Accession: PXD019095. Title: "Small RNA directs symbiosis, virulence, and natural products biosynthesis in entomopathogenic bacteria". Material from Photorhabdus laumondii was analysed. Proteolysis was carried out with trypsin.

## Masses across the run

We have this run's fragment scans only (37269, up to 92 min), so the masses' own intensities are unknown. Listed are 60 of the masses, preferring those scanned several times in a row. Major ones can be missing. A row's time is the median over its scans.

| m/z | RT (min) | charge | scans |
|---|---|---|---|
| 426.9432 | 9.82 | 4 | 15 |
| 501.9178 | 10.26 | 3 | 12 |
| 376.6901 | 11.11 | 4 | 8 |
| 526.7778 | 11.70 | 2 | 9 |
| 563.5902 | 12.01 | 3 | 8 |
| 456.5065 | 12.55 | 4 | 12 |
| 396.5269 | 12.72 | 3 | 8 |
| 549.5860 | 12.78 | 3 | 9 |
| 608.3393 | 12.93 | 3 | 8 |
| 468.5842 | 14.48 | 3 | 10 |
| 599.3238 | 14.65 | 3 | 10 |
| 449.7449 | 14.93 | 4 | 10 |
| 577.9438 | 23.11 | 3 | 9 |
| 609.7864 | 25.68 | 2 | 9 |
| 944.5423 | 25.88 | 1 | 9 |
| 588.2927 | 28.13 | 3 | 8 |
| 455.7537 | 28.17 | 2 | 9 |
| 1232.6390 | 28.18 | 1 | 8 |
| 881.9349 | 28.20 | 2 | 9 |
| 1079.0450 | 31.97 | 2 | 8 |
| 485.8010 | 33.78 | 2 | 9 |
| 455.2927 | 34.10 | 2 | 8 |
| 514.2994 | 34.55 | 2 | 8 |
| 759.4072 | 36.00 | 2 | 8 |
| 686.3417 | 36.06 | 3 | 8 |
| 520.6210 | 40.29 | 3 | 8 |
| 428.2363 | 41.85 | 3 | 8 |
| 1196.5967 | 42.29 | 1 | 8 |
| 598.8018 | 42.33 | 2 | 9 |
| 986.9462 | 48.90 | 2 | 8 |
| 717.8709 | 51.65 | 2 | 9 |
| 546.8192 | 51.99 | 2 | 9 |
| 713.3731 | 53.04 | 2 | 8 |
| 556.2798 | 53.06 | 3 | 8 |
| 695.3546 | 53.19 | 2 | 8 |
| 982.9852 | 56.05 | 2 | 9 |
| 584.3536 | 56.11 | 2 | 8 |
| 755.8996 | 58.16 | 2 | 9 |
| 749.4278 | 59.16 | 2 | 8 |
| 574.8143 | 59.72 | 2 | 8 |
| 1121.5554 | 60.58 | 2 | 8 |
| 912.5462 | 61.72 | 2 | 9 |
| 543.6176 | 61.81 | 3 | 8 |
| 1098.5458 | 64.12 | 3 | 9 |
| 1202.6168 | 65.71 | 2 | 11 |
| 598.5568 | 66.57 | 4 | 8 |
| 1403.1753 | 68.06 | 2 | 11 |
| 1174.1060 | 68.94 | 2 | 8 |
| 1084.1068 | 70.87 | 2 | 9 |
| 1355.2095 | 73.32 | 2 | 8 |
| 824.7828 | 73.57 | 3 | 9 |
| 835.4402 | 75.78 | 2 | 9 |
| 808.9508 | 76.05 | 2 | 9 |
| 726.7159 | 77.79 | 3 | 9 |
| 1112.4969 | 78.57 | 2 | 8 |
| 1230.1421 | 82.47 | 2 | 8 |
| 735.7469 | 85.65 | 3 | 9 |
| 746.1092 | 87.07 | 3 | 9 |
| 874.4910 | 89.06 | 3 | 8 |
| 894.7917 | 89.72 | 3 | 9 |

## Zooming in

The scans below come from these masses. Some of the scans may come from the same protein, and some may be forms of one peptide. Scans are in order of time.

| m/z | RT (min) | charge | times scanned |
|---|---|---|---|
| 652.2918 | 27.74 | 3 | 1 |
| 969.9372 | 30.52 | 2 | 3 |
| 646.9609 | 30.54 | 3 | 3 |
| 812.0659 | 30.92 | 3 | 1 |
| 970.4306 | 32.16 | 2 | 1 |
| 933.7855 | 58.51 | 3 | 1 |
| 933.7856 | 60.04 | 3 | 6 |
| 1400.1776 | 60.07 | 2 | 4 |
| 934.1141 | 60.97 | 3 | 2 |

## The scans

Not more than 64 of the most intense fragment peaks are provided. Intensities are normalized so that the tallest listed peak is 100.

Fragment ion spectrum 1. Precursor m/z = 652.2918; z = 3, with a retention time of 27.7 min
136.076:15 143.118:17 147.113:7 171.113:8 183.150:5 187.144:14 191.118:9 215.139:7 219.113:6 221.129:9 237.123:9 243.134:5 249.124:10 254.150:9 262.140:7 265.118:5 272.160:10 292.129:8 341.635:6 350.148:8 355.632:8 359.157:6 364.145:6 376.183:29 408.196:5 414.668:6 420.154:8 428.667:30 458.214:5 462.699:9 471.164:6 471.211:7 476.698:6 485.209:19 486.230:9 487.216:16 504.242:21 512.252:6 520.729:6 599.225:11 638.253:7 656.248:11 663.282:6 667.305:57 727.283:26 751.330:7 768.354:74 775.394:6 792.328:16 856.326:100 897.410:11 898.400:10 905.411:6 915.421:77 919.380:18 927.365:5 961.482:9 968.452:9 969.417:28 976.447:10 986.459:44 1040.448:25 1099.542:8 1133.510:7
Best hit: AM(ox)HDQGAELAFTYQNDK, probability 0.99
Matched peaks: y1 +K at 147.113, y2 +D at 262.140, y3 +N at 376.183, y4 +Q at 504.242, y5 +Y at 667.305, y6 +T at 768.354, y7 +F at 915.421, y7 2+ at 458.214, y8 +A at 986.459, y9 +L at 1099.542, b4 at 471.164, b5 +Q at 599.225, b6 +G at 656.248, b7 +A at 727.283, b7 2+ at 364.145, b8 +E at 856.326, b8 2+ at 428.667, b9 +L at 969.417, b9 2+ at 485.209, b10 +A at 1040.448, b10 2+ at 520.729, y3-NH3 at 359.157, y4-H2O at 486.230, y4-NH3 at 487.216, y6-NH3 at 751.330, y7-H2O at 897.410, y7-NH3 at 898.400, y8-H2O at 968.452, b7-CH4SO at 663.282, b7-NH3 2+ at 355.632, b8-CH4SO at 792.328, b8-NH3 2+ at 420.154, b9-CH4SO at 905.411, b9-NH3 2+ at 476.698, b10-CH4SO at 976.447, AF-CO internal at 191.118, EL-CO internal at 215.139, AF internal at 219.113, FT-CO internal at 221.129, TY-CO internal at 237.123, EL internal at 243.134, FT internal at 249.124, TY internal at 265.118, YQ internal at 292.129, immonium Y at 136.076

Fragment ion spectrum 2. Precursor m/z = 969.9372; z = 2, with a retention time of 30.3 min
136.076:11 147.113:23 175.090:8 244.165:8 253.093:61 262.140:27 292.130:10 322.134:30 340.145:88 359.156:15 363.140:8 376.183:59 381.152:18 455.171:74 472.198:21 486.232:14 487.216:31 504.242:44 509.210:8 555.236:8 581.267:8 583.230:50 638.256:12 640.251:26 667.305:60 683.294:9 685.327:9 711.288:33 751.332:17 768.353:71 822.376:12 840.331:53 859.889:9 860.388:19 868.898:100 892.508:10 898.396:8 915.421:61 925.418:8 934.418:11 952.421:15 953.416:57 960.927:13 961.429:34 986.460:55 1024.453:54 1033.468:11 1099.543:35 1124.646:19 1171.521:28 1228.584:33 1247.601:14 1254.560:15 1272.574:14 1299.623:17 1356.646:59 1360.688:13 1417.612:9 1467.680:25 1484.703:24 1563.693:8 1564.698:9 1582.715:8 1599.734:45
Relative to scan 1, the neutral mass is about 15.99 Da lighter. Recurring here: scan 1's y2, y3, y4, y5, y6, y7, y8 and y9. Moved by the same mass: that scan's b4 to 455.171, b5 to 583.230, b6 to 640.251, b7 to 711.288, b8 to 840.331.
Best hit: AMHDQGAELAFTYQNDK, probability 0.99
Matched peaks: y1 +K at 147.113, y2 +D at 262.140, y3 +N at 376.183, y4 +Q at 504.242, y5 +Y at 667.305, y6 +T at 768.353, y7 +F at 915.421, y8 +A at 986.460, y9 +L at 1099.543, y10 +E at 1228.584, y11 +A at 1299.623, y12 +G at 1356.646, y13 +Q at 1484.703, y14 +D at 1599.734, y15 2+ +H at 868.898, y16 2+ +M at 934.418, b3 +AMH at 340.145, b4 +D at 455.171, b5 +Q at 583.230, b6 +G at 640.251, b7 +A at 711.288, b8 +E at 840.331, b9 +L at 953.416, b10 +A at 1024.453, b11 +F at 1171.521, b12 +T at 1272.574, b14 +YQ at 1563.693, y3-NH3 at 359.156, y4-H2O at 486.232, y4-NH3 at 487.216, y6-NH3 at 751.332, y7-NH3 at 898.396, y13-NH3 at 1467.680, y14-NH3 at 1582.715, y15-H2O 2+ at 859.889, y15-NH3 2+ at 860.388, y16-H2O 2+ at 925.418, b3-H2O at 322.134, b12-H2O at 1254.560, b13-H2O at 1417.612, a2 at 175.090, a5 at 555.236, a7 at 683.294, prec-H2O 2+ at 960.927, prec-NH3 2+ at 961.429, HD internal at 253.093, YQ internal at 292.130, HDQ internal at 381.152, immonium Y at 136.076, b14 13C at 1564.698

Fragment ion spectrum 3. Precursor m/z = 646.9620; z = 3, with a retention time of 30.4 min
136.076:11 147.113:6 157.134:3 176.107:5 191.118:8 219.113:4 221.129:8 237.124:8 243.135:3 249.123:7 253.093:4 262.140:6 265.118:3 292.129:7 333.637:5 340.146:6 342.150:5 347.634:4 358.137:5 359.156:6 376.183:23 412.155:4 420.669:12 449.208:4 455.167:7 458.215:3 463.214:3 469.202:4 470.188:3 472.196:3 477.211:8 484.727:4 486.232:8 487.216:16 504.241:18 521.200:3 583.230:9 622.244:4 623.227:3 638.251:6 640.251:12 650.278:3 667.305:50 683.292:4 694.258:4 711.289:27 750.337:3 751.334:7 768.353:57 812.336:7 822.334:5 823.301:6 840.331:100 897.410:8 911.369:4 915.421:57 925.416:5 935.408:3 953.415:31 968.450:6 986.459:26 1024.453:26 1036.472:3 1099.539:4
Same neutral mass as scan 2, in a different charge state and at about the same time. The peaks in common include that scan's y2, y3, y4, y5, y6, y7, y8 and y9.
Best hit: AMHDQGAELAFTYQNDK, probability 0.99
Matched peaks: y1 +K at 147.113, y2 +D at 262.140, y3 +N at 376.183, y4 +Q at 504.241, y5 +Y at 667.305, y6 +T at 768.353, y7 +F at 915.421, y7 2+ at 458.215, y8 +A at 986.459, y9 +L at 1099.539, b3 +AMH at 340.146, b4 +D at 455.167, b5 +Q at 583.230, b6 +G at 640.251, b7 +A at 711.289, b8 +E at 840.331, b8 2+ at 420.669, b9 +L at 953.415, b9 2+ at 477.211, b10 +A at 1024.453, y3-NH3 at 359.156, y4-H2O at 486.232, y4-NH3 at 487.216, y5-NH3 at 650.278, y6-H2O at 750.337, y6-NH3 at 751.334, y7-H2O at 897.410, y7-H2O 2+ at 449.208, y8-H2O at 968.450, y8-H2O 2+ at 484.727, y16-H2O 2+ at 925.416, b6-H2O at 622.244, b6-NH3 at 623.227, b7-NH3 at 694.258, b7-NH3 2+ at 347.634, b8-NH3 at 823.301, b8-NH3 2+ at 412.155, b9-H2O at 935.408, a7 at 683.292, a8 at 812.336, AF-CO internal at 191.118, AF internal at 219.113, FT-CO internal at 221.129, TY-CO internal at 237.124, EL internal at 243.135, FT internal at 249.123, HD internal at 253.093, TY internal at 265.118, YQ internal at 292.129, QND internal at 358.137, YQND internal at 521.200, immonium Y at 136.076

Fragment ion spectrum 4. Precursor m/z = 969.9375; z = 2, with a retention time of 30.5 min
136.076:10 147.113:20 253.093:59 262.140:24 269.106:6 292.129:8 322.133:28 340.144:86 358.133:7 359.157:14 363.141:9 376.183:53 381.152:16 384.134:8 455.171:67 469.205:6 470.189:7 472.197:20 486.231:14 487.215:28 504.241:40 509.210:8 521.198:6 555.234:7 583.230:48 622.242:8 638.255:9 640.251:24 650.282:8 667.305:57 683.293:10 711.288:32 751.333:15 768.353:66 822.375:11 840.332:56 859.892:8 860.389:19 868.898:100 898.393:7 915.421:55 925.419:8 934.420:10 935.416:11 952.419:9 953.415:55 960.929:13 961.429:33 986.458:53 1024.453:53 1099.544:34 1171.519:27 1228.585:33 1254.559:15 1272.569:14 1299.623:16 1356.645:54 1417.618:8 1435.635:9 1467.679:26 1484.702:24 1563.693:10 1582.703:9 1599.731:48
The same precursor as scan 2 and at about the same time. The peaks in common include scan 2's y9, y10, y11, y12, y13, y14, y15 2+ and y16 2+.
Best hit: AMHDQGAELAFTYQNDK, probability 0.99
Matched peaks: y1 +K at 147.113, y2 +D at 262.140, y3 +N at 376.183, y4 +Q at 504.241, y5 +Y at 667.305, y6 +T at 768.353, y7 +F at 915.421, y8 +A at 986.458, y9 +L at 1099.544, y10 +E at 1228.585, y11 +A at 1299.623, y12 +G at 1356.645, y13 +Q at 1484.702, y14 +D at 1599.731, y15 2+ +H at 868.898, y16 2+ +M at 934.420, b3 +AMH at 340.144, b4 +D at 455.171, b5 +Q at 583.230, b6 +G at 640.251, b7 +A at 711.288, b8 +E at 840.332, b9 +L at 953.415, b10 +A at 1024.453, b11 +F at 1171.519, b12 +T at 1272.569, b13 +Y at 1435.635, b14 +Q at 1563.693, y3-NH3 at 359.157, y4-H2O at 486.231, y4-NH3 at 487.215, y5-NH3 at 650.282, y6-NH3 at 751.333, y7-NH3 at 898.393, y13-NH3 at 1467.679, y14-NH3 at 1582.703, y15-H2O 2+ at 859.892, y15-NH3 2+ at 860.389, y16-H2O 2+ at 925.419, b3-H2O at 322.133, b6-H2O at 622.242, b12-H2O at 1254.559, b13-H2O at 1417.618, a5 at 555.234, a7 at 683.293, prec-H2O 2+ at 960.929, prec-NH3 2+ at 961.429, HD internal at 253.093, MH internal at 269.106, YQ internal at 292.129, QND internal at 358.133, HDQ internal at 381.152, MHD internal at 384.134, YQND internal at 521.198, immonium Y at 136.076

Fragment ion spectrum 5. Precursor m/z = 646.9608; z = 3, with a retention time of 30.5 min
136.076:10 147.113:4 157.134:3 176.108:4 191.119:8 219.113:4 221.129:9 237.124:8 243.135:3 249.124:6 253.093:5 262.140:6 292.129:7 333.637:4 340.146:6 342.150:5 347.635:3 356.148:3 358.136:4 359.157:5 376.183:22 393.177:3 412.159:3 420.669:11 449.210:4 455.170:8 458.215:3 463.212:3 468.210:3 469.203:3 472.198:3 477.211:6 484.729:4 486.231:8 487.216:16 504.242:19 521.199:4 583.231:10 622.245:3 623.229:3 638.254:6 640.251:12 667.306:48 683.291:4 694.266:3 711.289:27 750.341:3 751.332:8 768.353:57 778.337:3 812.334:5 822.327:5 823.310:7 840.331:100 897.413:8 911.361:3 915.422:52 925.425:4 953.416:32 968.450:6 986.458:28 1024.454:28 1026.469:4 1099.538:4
The same neutral mass as scan 4, at another charge and at about the same time. Recurring here: that scan's y2, y3, y4, y5, y6, y7, y8 and y9.
Best hit: AMHDQGAELAFTYQNDK, probability 0.99
Matched peaks: y1 +K at 147.113, y2 +D at 262.140, y3 +N at 376.183, y4 +Q at 504.242, y5 +Y at 667.306, y6 +T at 768.353, y7 +F at 915.422, y7 2+ at 458.215, y8 +A at 986.458, y9 +L at 1099.538, b3 +AMH at 340.146, b4 +D at 455.170, b5 +Q at 583.231, b6 +G at 640.251, b7 +A at 711.289, b7 2+ at 356.148, b8 +E at 840.331, b8 2+ at 420.669, b9 +L at 953.416, b9 2+ at 477.211, b10 +A at 1024.454, y3-NH3 at 359.157, y4-H2O at 486.231, y4-NH3 at 487.216, y6-H2O at 750.341, y6-NH3 at 751.332, y7-H2O at 897.413, y7-H2O 2+ at 449.210, y8-H2O at 968.450, y8-H2O 2+ at 484.729, b6-H2O at 622.245, b6-NH3 at 623.229, b7-NH3 at 694.266, b7-NH3 2+ at 347.635, b8-H2O at 822.327, b8-NH3 at 823.310, b8-NH3 2+ at 412.159, b9-H2O 2+ at 468.210, a7 at 683.291, a8 at 812.334, a9 at 925.425, AF-CO internal at 191.119, AF internal at 219.113, FT-CO internal at 221.129, EL internal at 243.135, FT internal at 249.124, HD internal at 253.093, YQ internal at 292.129, QND internal at 358.136, TYQ internal at 393.177, YQND internal at 521.199, immonium Y at 136.076

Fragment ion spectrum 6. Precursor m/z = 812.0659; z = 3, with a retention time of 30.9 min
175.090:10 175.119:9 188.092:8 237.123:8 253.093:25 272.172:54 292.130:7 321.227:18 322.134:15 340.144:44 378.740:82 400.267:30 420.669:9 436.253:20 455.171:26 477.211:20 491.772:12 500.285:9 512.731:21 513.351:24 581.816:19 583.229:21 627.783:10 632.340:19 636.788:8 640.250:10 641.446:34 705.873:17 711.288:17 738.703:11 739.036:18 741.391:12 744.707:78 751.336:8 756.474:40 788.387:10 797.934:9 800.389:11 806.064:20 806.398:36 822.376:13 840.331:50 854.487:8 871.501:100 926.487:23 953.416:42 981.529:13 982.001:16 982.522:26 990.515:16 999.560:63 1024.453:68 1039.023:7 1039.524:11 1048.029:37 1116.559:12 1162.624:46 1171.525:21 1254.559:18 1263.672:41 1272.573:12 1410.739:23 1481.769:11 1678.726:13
Compared with scan 3, the neutral mass is about 495.31 Da heavier. The peaks in common include scan 3's b5, b6, b7, b8, b8 2+, b9, b9 2+ and b10. Shifted by that mass: that scan's y3 to 871.501 (y7 here), y4 to 999.560 (y8 here), y5 to 1162.624 (y9 here), y6 to 1263.672 (y10 here), y7 to 1410.739 (y11 here).
Best hit: AMHDQGAELAFTYQN(deam)DKLKPR, probability 0.99
Matched peaks: y1 +R at 175.119, y2 +P at 272.172, y3 +K at 400.267, y4 +L at 513.351, y5 +K at 641.446, y5 2+ at 321.227, y6 +D at 756.474, y6 2+ at 378.740, y7 +N(deam) at 871.501, y7 2+ at 436.253, y8 +Q at 999.560, y8 2+ at 500.285, y9 +Y at 1162.624, y9 2+ at 581.816, y10 +T at 1263.672, y10 2+ at 632.340, y11 +F at 1410.739, y11 2+ at 705.873, y12 +A at 1481.769, y12 2+ at 741.391, y13 2+ +L at 797.934, y16 2+ +GAE at 926.487, y17 2+ +Q at 990.515, y18 2+ +D at 1048.029, y19 2+ +H at 1116.559, y19 3+ at 744.707, y20 3+ +M at 788.387, b3 +AMH at 340.144, b4 +D at 455.171, b5 +Q at 583.229, b6 +G at 640.250, b7 +A at 711.288, b8 +E at 840.331, b8 2+ at 420.669, b9 +L at 953.416, b9 2+ at 477.211, b10 +A at 1024.453, b10 2+ at 512.731, b11 +F at 1171.525, b12 +T at 1272.573, b12 2+ at 636.788, b15 +YQN(deam) at 1678.726, y8-NH3 2+ at 491.772, y17-NH3 2+ at 982.001, y18-H2O 2+ at 1039.023, y18-NH3 2+ at 1039.524, b3-H2O at 322.134, b12-H2O at 1254.559, b12-H2O 2+ at 627.783, a2 at 175.090, prec-H2O 3+ at 806.064, prec-NH3 3+ at 806.398, HD internal at 253.093, YQ internal at 292.130

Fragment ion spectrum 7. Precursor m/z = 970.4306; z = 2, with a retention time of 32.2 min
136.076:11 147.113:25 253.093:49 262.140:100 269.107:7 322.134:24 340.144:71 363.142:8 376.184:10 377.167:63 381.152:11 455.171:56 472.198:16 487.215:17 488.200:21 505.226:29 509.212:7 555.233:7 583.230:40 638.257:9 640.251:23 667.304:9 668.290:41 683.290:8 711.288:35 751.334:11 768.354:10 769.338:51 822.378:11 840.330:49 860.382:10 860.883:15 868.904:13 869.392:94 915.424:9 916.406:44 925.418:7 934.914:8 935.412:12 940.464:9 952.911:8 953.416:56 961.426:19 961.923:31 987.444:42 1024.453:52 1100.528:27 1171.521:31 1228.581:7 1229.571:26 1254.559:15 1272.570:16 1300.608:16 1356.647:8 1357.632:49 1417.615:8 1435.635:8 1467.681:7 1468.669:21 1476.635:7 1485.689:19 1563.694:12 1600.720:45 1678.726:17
Against scan 3, the neutral mass is about 0.98 Da heavier. Shared peaks include that scan's b5, b6, b7, b8, b9, b10, y1 and y2. Shifted by that mass: scan 3's y3 to 377.167, y4 to 505.226, y5 to 668.290, y6 to 769.338, y7 to 916.406.
Best hit: AMHDQGAELAFTYQN(deam)DK, probability 0.99
Matched peaks: y1 +K at 147.113, y2 +D at 262.140, y3 +N(deam) at 377.167, y4 +Q at 505.226, y5 +Y at 668.290, y6 +T at 769.338, y7 +F at 916.406, y8 +A at 987.444, y9 +L at 1100.528, y10 +E at 1229.571, y11 +A at 1300.608, y12 +G at 1357.632, y13 +Q at 1485.689, y14 +D at 1600.720, y15 2+ +H at 869.392, y16 2+ +M at 934.914, b3 +AMH at 340.144, b4 +D at 455.171, b5 +Q at 583.230, b6 +G at 640.251, b7 +A at 711.288, b8 +E at 840.330, b9 +L at 953.416, b10 +A at 1024.453, b11 +F at 1171.521, b12 +T at 1272.570, b13 +Y at 1435.635, b14 +Q at 1563.694, b15 +N(deam) at 1678.726, y4-H2O at 487.215, y4-NH3 at 488.200, y6-H2O at 751.334, y13-H2O at 1467.681, y13-NH3 at 1468.669, y15-H2O 2+ at 860.382, y15-NH3 2+ at 860.883, b3-H2O at 322.134, b9-H2O at 935.412, b12-H2O at 1254.559, b13-H2O at 1417.615, a5 at 555.233, a7 at 683.290, a9 at 925.418, prec-H2O 2+ at 961.426, prec-NH3 2+ at 961.923, HD internal at 253.093, MH internal at 269.107, HDQ internal at 381.152, immonium Y at 136.076

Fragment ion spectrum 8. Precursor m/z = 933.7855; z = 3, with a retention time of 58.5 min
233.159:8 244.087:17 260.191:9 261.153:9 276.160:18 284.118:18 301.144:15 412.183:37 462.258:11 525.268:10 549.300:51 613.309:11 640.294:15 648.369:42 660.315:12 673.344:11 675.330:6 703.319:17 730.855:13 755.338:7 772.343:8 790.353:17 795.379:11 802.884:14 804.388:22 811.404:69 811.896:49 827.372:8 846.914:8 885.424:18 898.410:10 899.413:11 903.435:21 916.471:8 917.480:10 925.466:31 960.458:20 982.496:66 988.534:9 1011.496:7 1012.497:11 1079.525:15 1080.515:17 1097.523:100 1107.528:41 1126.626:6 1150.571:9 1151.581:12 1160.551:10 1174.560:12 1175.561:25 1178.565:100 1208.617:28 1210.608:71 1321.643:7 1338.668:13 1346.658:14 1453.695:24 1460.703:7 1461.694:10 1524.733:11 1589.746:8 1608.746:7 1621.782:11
Best hit: FDGFVHSIGFAPADQLDGNYVSSVTR, probability 0.99
Matched peaks: y5 at 549.300, y6 +V at 648.369, y9 +GNY at 982.496, y10 +D at 1097.523, y11 +L at 1210.608, y12 +Q at 1338.668, y13 +D at 1453.695, y14 +A at 1524.733, y15 +P at 1621.782, y16 2+ +A at 846.914, b6 at 703.319, b7 +S at 790.353, b8 +I at 903.435, b9 +G at 960.458, b10 +F at 1107.528, b11 +A at 1178.565, b13 +PA at 1346.658, b14 +D at 1461.694, b15 +Q at 1589.746, b15 2+ at 795.379, y12-NH3 at 1321.643, y15-NH3 2+ at 802.884, b7-H2O at 772.343, b8-H2O at 885.424, b11-H2O at 1160.551, a6 at 675.330, a10 at 1079.525, a11 at 1150.571, PADQ internal at 412.183, PADQL internal at 525.268, PADQLD internal at 640.294, a10 13C at 1080.515, a11 13C at 1151.581

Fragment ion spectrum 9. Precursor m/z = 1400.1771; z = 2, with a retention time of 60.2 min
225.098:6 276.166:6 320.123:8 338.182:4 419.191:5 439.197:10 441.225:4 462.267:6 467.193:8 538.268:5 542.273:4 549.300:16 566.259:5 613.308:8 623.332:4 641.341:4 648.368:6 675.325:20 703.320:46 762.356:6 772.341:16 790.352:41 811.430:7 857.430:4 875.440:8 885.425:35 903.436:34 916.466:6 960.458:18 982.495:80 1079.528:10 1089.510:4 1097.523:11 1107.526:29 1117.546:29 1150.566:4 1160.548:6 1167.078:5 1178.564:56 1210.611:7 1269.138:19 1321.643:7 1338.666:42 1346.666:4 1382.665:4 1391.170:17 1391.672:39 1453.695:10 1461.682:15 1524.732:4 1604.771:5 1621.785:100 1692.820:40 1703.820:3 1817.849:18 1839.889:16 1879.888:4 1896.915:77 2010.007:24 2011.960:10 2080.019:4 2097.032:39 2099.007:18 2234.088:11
The same neutral mass as scan 8, in a different charge state, but 2 min later. The peaks in common include scan 8's y6, y9, y10, y11, y12, y13, y14 and y15.
Best hit: FDGFVHSIGFAPADQLDGNYVSSVTR, probability 0.99
Matched peaks: y2 +TR at 276.166, y4 +SV at 462.267, y5 +S at 549.300, y6 +V at 648.368, y7 +Y at 811.430, y9 +GN at 982.495, y10 +D at 1097.523, y11 +L at 1210.611, y12 +Q at 1338.666, y13 +D at 1453.695, y14 +A at 1524.732, y15 +P at 1621.785, y16 +A at 1692.820, y17 +F at 1839.889, y18 +G at 1896.915, y19 +I at 2010.007, y20 +S at 2097.032, y21 +H at 2234.088, y21 2+ at 1117.546, y22 2+ +V at 1167.078, b3 +FDG at 320.123, b4 +F at 467.193, b5 +V at 566.259, b6 +H at 703.320, b7 +S at 790.352, b8 +I at 903.436, b9 +G at 960.458, b10 +F at 1107.526, b11 +A at 1178.564, b13 +PA at 1346.666, b14 +D at 1461.682, b17 +QLD at 1817.849, y12-NH3 at 1321.643, y18-NH3 at 1879.888, b7-H2O at 772.341, b8-H2O at 885.425, b10-H2O at 1089.510, b11-H2O at 1160.548, a4 at 439.197, a5 at 538.268, a6 at 675.325, a7 at 762.356, a8 at 875.440, a10 at 1079.528, a11 at 1150.566, prec-H2O 2+ at 1391.170, prec-NH3 2+ at 1391.672, HS internal at 225.098, HSI internal at 338.182, DGFV internal at 419.191, GFVH internal at 441.225

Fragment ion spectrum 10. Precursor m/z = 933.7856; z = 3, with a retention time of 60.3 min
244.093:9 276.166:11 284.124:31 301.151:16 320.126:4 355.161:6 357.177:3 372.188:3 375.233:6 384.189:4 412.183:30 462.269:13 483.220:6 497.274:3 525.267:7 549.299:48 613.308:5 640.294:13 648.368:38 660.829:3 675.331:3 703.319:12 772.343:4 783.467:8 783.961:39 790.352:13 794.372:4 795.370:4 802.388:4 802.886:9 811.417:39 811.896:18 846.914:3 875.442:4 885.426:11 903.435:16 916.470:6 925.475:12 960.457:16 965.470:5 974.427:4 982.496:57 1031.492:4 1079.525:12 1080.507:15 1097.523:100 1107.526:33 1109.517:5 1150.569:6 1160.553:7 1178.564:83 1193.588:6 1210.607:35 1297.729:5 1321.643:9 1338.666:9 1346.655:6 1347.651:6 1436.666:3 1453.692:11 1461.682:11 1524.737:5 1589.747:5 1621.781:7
The same precursor as scan 8, but 2 min later. Shared peaks include that scan's y9, y10, y11, y12, y13, y14, y15 and y16 2+.
Best hit: FDGFVHSIGFAPADQLDGNYVSSVTR, probability 0.99
Matched peaks: y2 +TR at 276.166, y3 +V at 375.233, y4 +S at 462.269, y5 +S at 549.299, y6 +V at 648.368, y8 +NY at 925.475, y9 +G at 982.496, y10 +D at 1097.523, y11 +L at 1210.607, y12 +Q at 1338.666, y13 +D at 1453.692, y14 +A at 1524.737, y15 +P at 1621.781, y16 2+ +A at 846.914, b3 +FDG at 320.126, b6 +FVH at 703.319, b7 +S at 790.352, b8 +I at 903.435, b9 +G at 960.457, b10 +F at 1107.526, b11 +A at 1178.564, b13 +PA at 1346.655, b14 +D at 1461.682, b15 +Q at 1589.747, b15 2+ at 795.370, y9-NH3 at 965.470, y11-NH3 at 1193.588, y12-NH3 at 1321.643, y12-H2O 2+ at 660.829, y13-NH3 at 1436.666, y15-H2O 2+ at 802.388, y15-NH3 2+ at 802.886, b7-H2O at 772.343, b8-H2O at 885.426, b11-H2O at 1160.553, a6 at 675.331, a8 at 875.442, a10 at 1079.525, a11 at 1150.569, DQ internal at 244.093, PAD internal at 284.124, APAD internal at 355.161, DQL internal at 357.177, PADQ internal at 412.183, PADQL internal at 525.267, PADQLD internal at 640.294, b13 13C at 1347.651

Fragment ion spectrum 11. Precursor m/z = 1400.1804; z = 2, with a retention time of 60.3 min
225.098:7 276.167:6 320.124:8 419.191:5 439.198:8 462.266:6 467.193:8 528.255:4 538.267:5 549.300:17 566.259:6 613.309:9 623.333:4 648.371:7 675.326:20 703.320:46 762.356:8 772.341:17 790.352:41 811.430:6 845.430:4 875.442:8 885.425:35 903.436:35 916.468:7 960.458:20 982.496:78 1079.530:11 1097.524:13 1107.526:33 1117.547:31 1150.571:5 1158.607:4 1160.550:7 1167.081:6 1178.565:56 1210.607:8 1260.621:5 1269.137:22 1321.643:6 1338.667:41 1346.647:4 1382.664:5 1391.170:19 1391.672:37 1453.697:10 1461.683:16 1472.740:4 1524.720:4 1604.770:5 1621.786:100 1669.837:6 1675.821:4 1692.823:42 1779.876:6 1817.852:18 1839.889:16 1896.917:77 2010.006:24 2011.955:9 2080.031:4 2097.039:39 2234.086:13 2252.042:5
Same precursor as scan 9 and at about the same time. Recurring here: scan 9's y16, y17, y18, y19, y20, y21, y21 2+ and y22 2+.
Best hit: FDGFVHSIGFAPADQLDGNYVSSVTR, probability 0.99
Matched peaks: y2 +TR at 276.167, y4 +SV at 462.266, y5 +S at 549.300, y6 +V at 648.371, y7 +Y at 811.430, y9 +GN at 982.496, y10 +D at 1097.524, y11 +L at 1210.607, y12 +Q at 1338.667, y13 +D at 1453.697, y14 +A at 1524.720, y15 +P at 1621.786, y16 +A at 1692.823, y17 +F at 1839.889, y18 +G at 1896.917, y19 +I at 2010.006, y20 +S at 2097.039, y21 +H at 2234.086, y21 2+ at 1117.547, y22 2+ +V at 1167.081, y24 2+ +GF at 1269.137, b3 +FDG at 320.124, b4 +F at 467.193, b5 +V at 566.259, b6 +H at 703.320, b7 +S at 790.352, b8 +I at 903.436, b9 +G at 960.458, b10 +F at 1107.526, b11 +A at 1178.565, b13 +PA at 1346.647, b14 +D at 1461.683, b17 +QLD at 1817.852, y12-NH3 at 1321.643, y15-NH3 at 1604.770, y24-NH3 2+ at 1260.621, b7-H2O at 772.341, b8-H2O at 885.425, b11-H2O at 1160.550, a4 at 439.198, a5 at 538.267, a6 at 675.326, a7 at 762.356, a8 at 875.442, a10 at 1079.530, a11 at 1150.571, prec-H2O 2+ at 1391.170, prec-NH3 2+ at 1391.672, HS internal at 225.098, DGFV internal at 419.191

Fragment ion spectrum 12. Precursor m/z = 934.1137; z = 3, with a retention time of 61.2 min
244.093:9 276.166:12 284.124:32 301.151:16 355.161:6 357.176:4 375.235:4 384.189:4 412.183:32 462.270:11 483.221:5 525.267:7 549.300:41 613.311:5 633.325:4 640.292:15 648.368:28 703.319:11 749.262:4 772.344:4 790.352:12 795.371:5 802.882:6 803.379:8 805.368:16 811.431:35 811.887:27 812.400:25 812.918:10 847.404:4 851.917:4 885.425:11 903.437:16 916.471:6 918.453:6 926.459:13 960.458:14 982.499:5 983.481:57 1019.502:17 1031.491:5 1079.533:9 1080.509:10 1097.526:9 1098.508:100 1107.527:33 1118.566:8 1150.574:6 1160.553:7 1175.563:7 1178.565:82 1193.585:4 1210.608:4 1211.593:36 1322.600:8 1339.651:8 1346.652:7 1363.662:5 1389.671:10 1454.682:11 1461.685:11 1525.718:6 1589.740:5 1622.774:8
Against scan 11, this peptide measures about 0.97 Da heavier. Shared peaks include that scan's b11, b13, b14, y2, y4, y5, y6 and y7. Moved by the same mass: that scan's y9 to 983.481, y10 to 1098.508, y11 to 1211.593, y12 to 1339.651, y13 to 1454.682.
Best hit: FDGFVHSIGFAPADQLDGN(deam)YVSSVTR, probability 0.98
Matched peaks: y2 +TR at 276.166, y3 +V at 375.235, y4 +S at 462.270, y5 +S at 549.300, y6 +V at 648.368, y7 +Y at 811.431, y8 +N(deam) at 926.459, y9 +G at 983.481, y10 +D at 1098.508, y11 +L at 1211.593, y12 +Q at 1339.651, y13 +D at 1454.682, y14 +A at 1525.718, y15 +P at 1622.774, y15 2+ at 811.887, y16 2+ +A at 847.404, b6 at 703.319, b7 +S at 790.352, b8 +I at 903.437, b9 +G at 960.458, b10 +F at 1107.527, b11 +A at 1178.565, b13 +PA at 1346.652, b14 +D at 1461.685, b15 +Q at 1589.740, b15 2+ at 795.371, b16 2+ +L at 851.917, y11-H2O at 1193.585, y15-H2O 2+ at 802.882, y15-NH3 2+ at 803.379, b7-H2O at 772.344, b8-H2O at 885.425, b11-H2O at 1160.553, a10 at 1079.533, a11 at 1150.574, DQ internal at 244.093, PAD internal at 284.124, APAD internal at 355.161, DQL internal at 357.176, PADQ internal at 412.183, PADQL internal at 525.267, PADQLD internal at 640.292, y15 2+ 13C at 812.400

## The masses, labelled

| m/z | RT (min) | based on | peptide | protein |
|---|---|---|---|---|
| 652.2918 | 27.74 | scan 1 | AM(ox)HDQGAELAFTYQNDK | fabI |
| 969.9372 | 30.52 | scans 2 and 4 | AMHDQGAELAFTYQNDK | fabI |
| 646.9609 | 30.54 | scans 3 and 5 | AMHDQGAELAFTYQNDK | fabI |
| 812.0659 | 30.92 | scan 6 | AMHDQGAELAFTYQN(deam)DKLKPR | fabI |
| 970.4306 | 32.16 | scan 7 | AMHDQGAELAFTYQN(deam)DK | fabI |
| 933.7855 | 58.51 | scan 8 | FDGFVHSIGFAPADQLDGNYVSSVTR | fabI |
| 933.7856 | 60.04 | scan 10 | FDGFVHSIGFAPADQLDGNYVSSVTR | fabI |
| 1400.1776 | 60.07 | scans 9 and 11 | FDGFVHSIGFAPADQLDGNYVSSVTR | fabI |
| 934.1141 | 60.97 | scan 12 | FDGFVHSIGFAPADQLDGN(deam)YVSSVTR | fabI |

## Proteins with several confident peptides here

- Scans 1, 2, 3, 4, 5, 6, 7, 8, 9, 10, 11 and 12: 3 peptides of Enoyl-[acyl-carrier-protein] reductase [NADH] (fabI, A0A6L9JFZ7). These scans cover residues 27-47 and 85-110 of its 262 residues.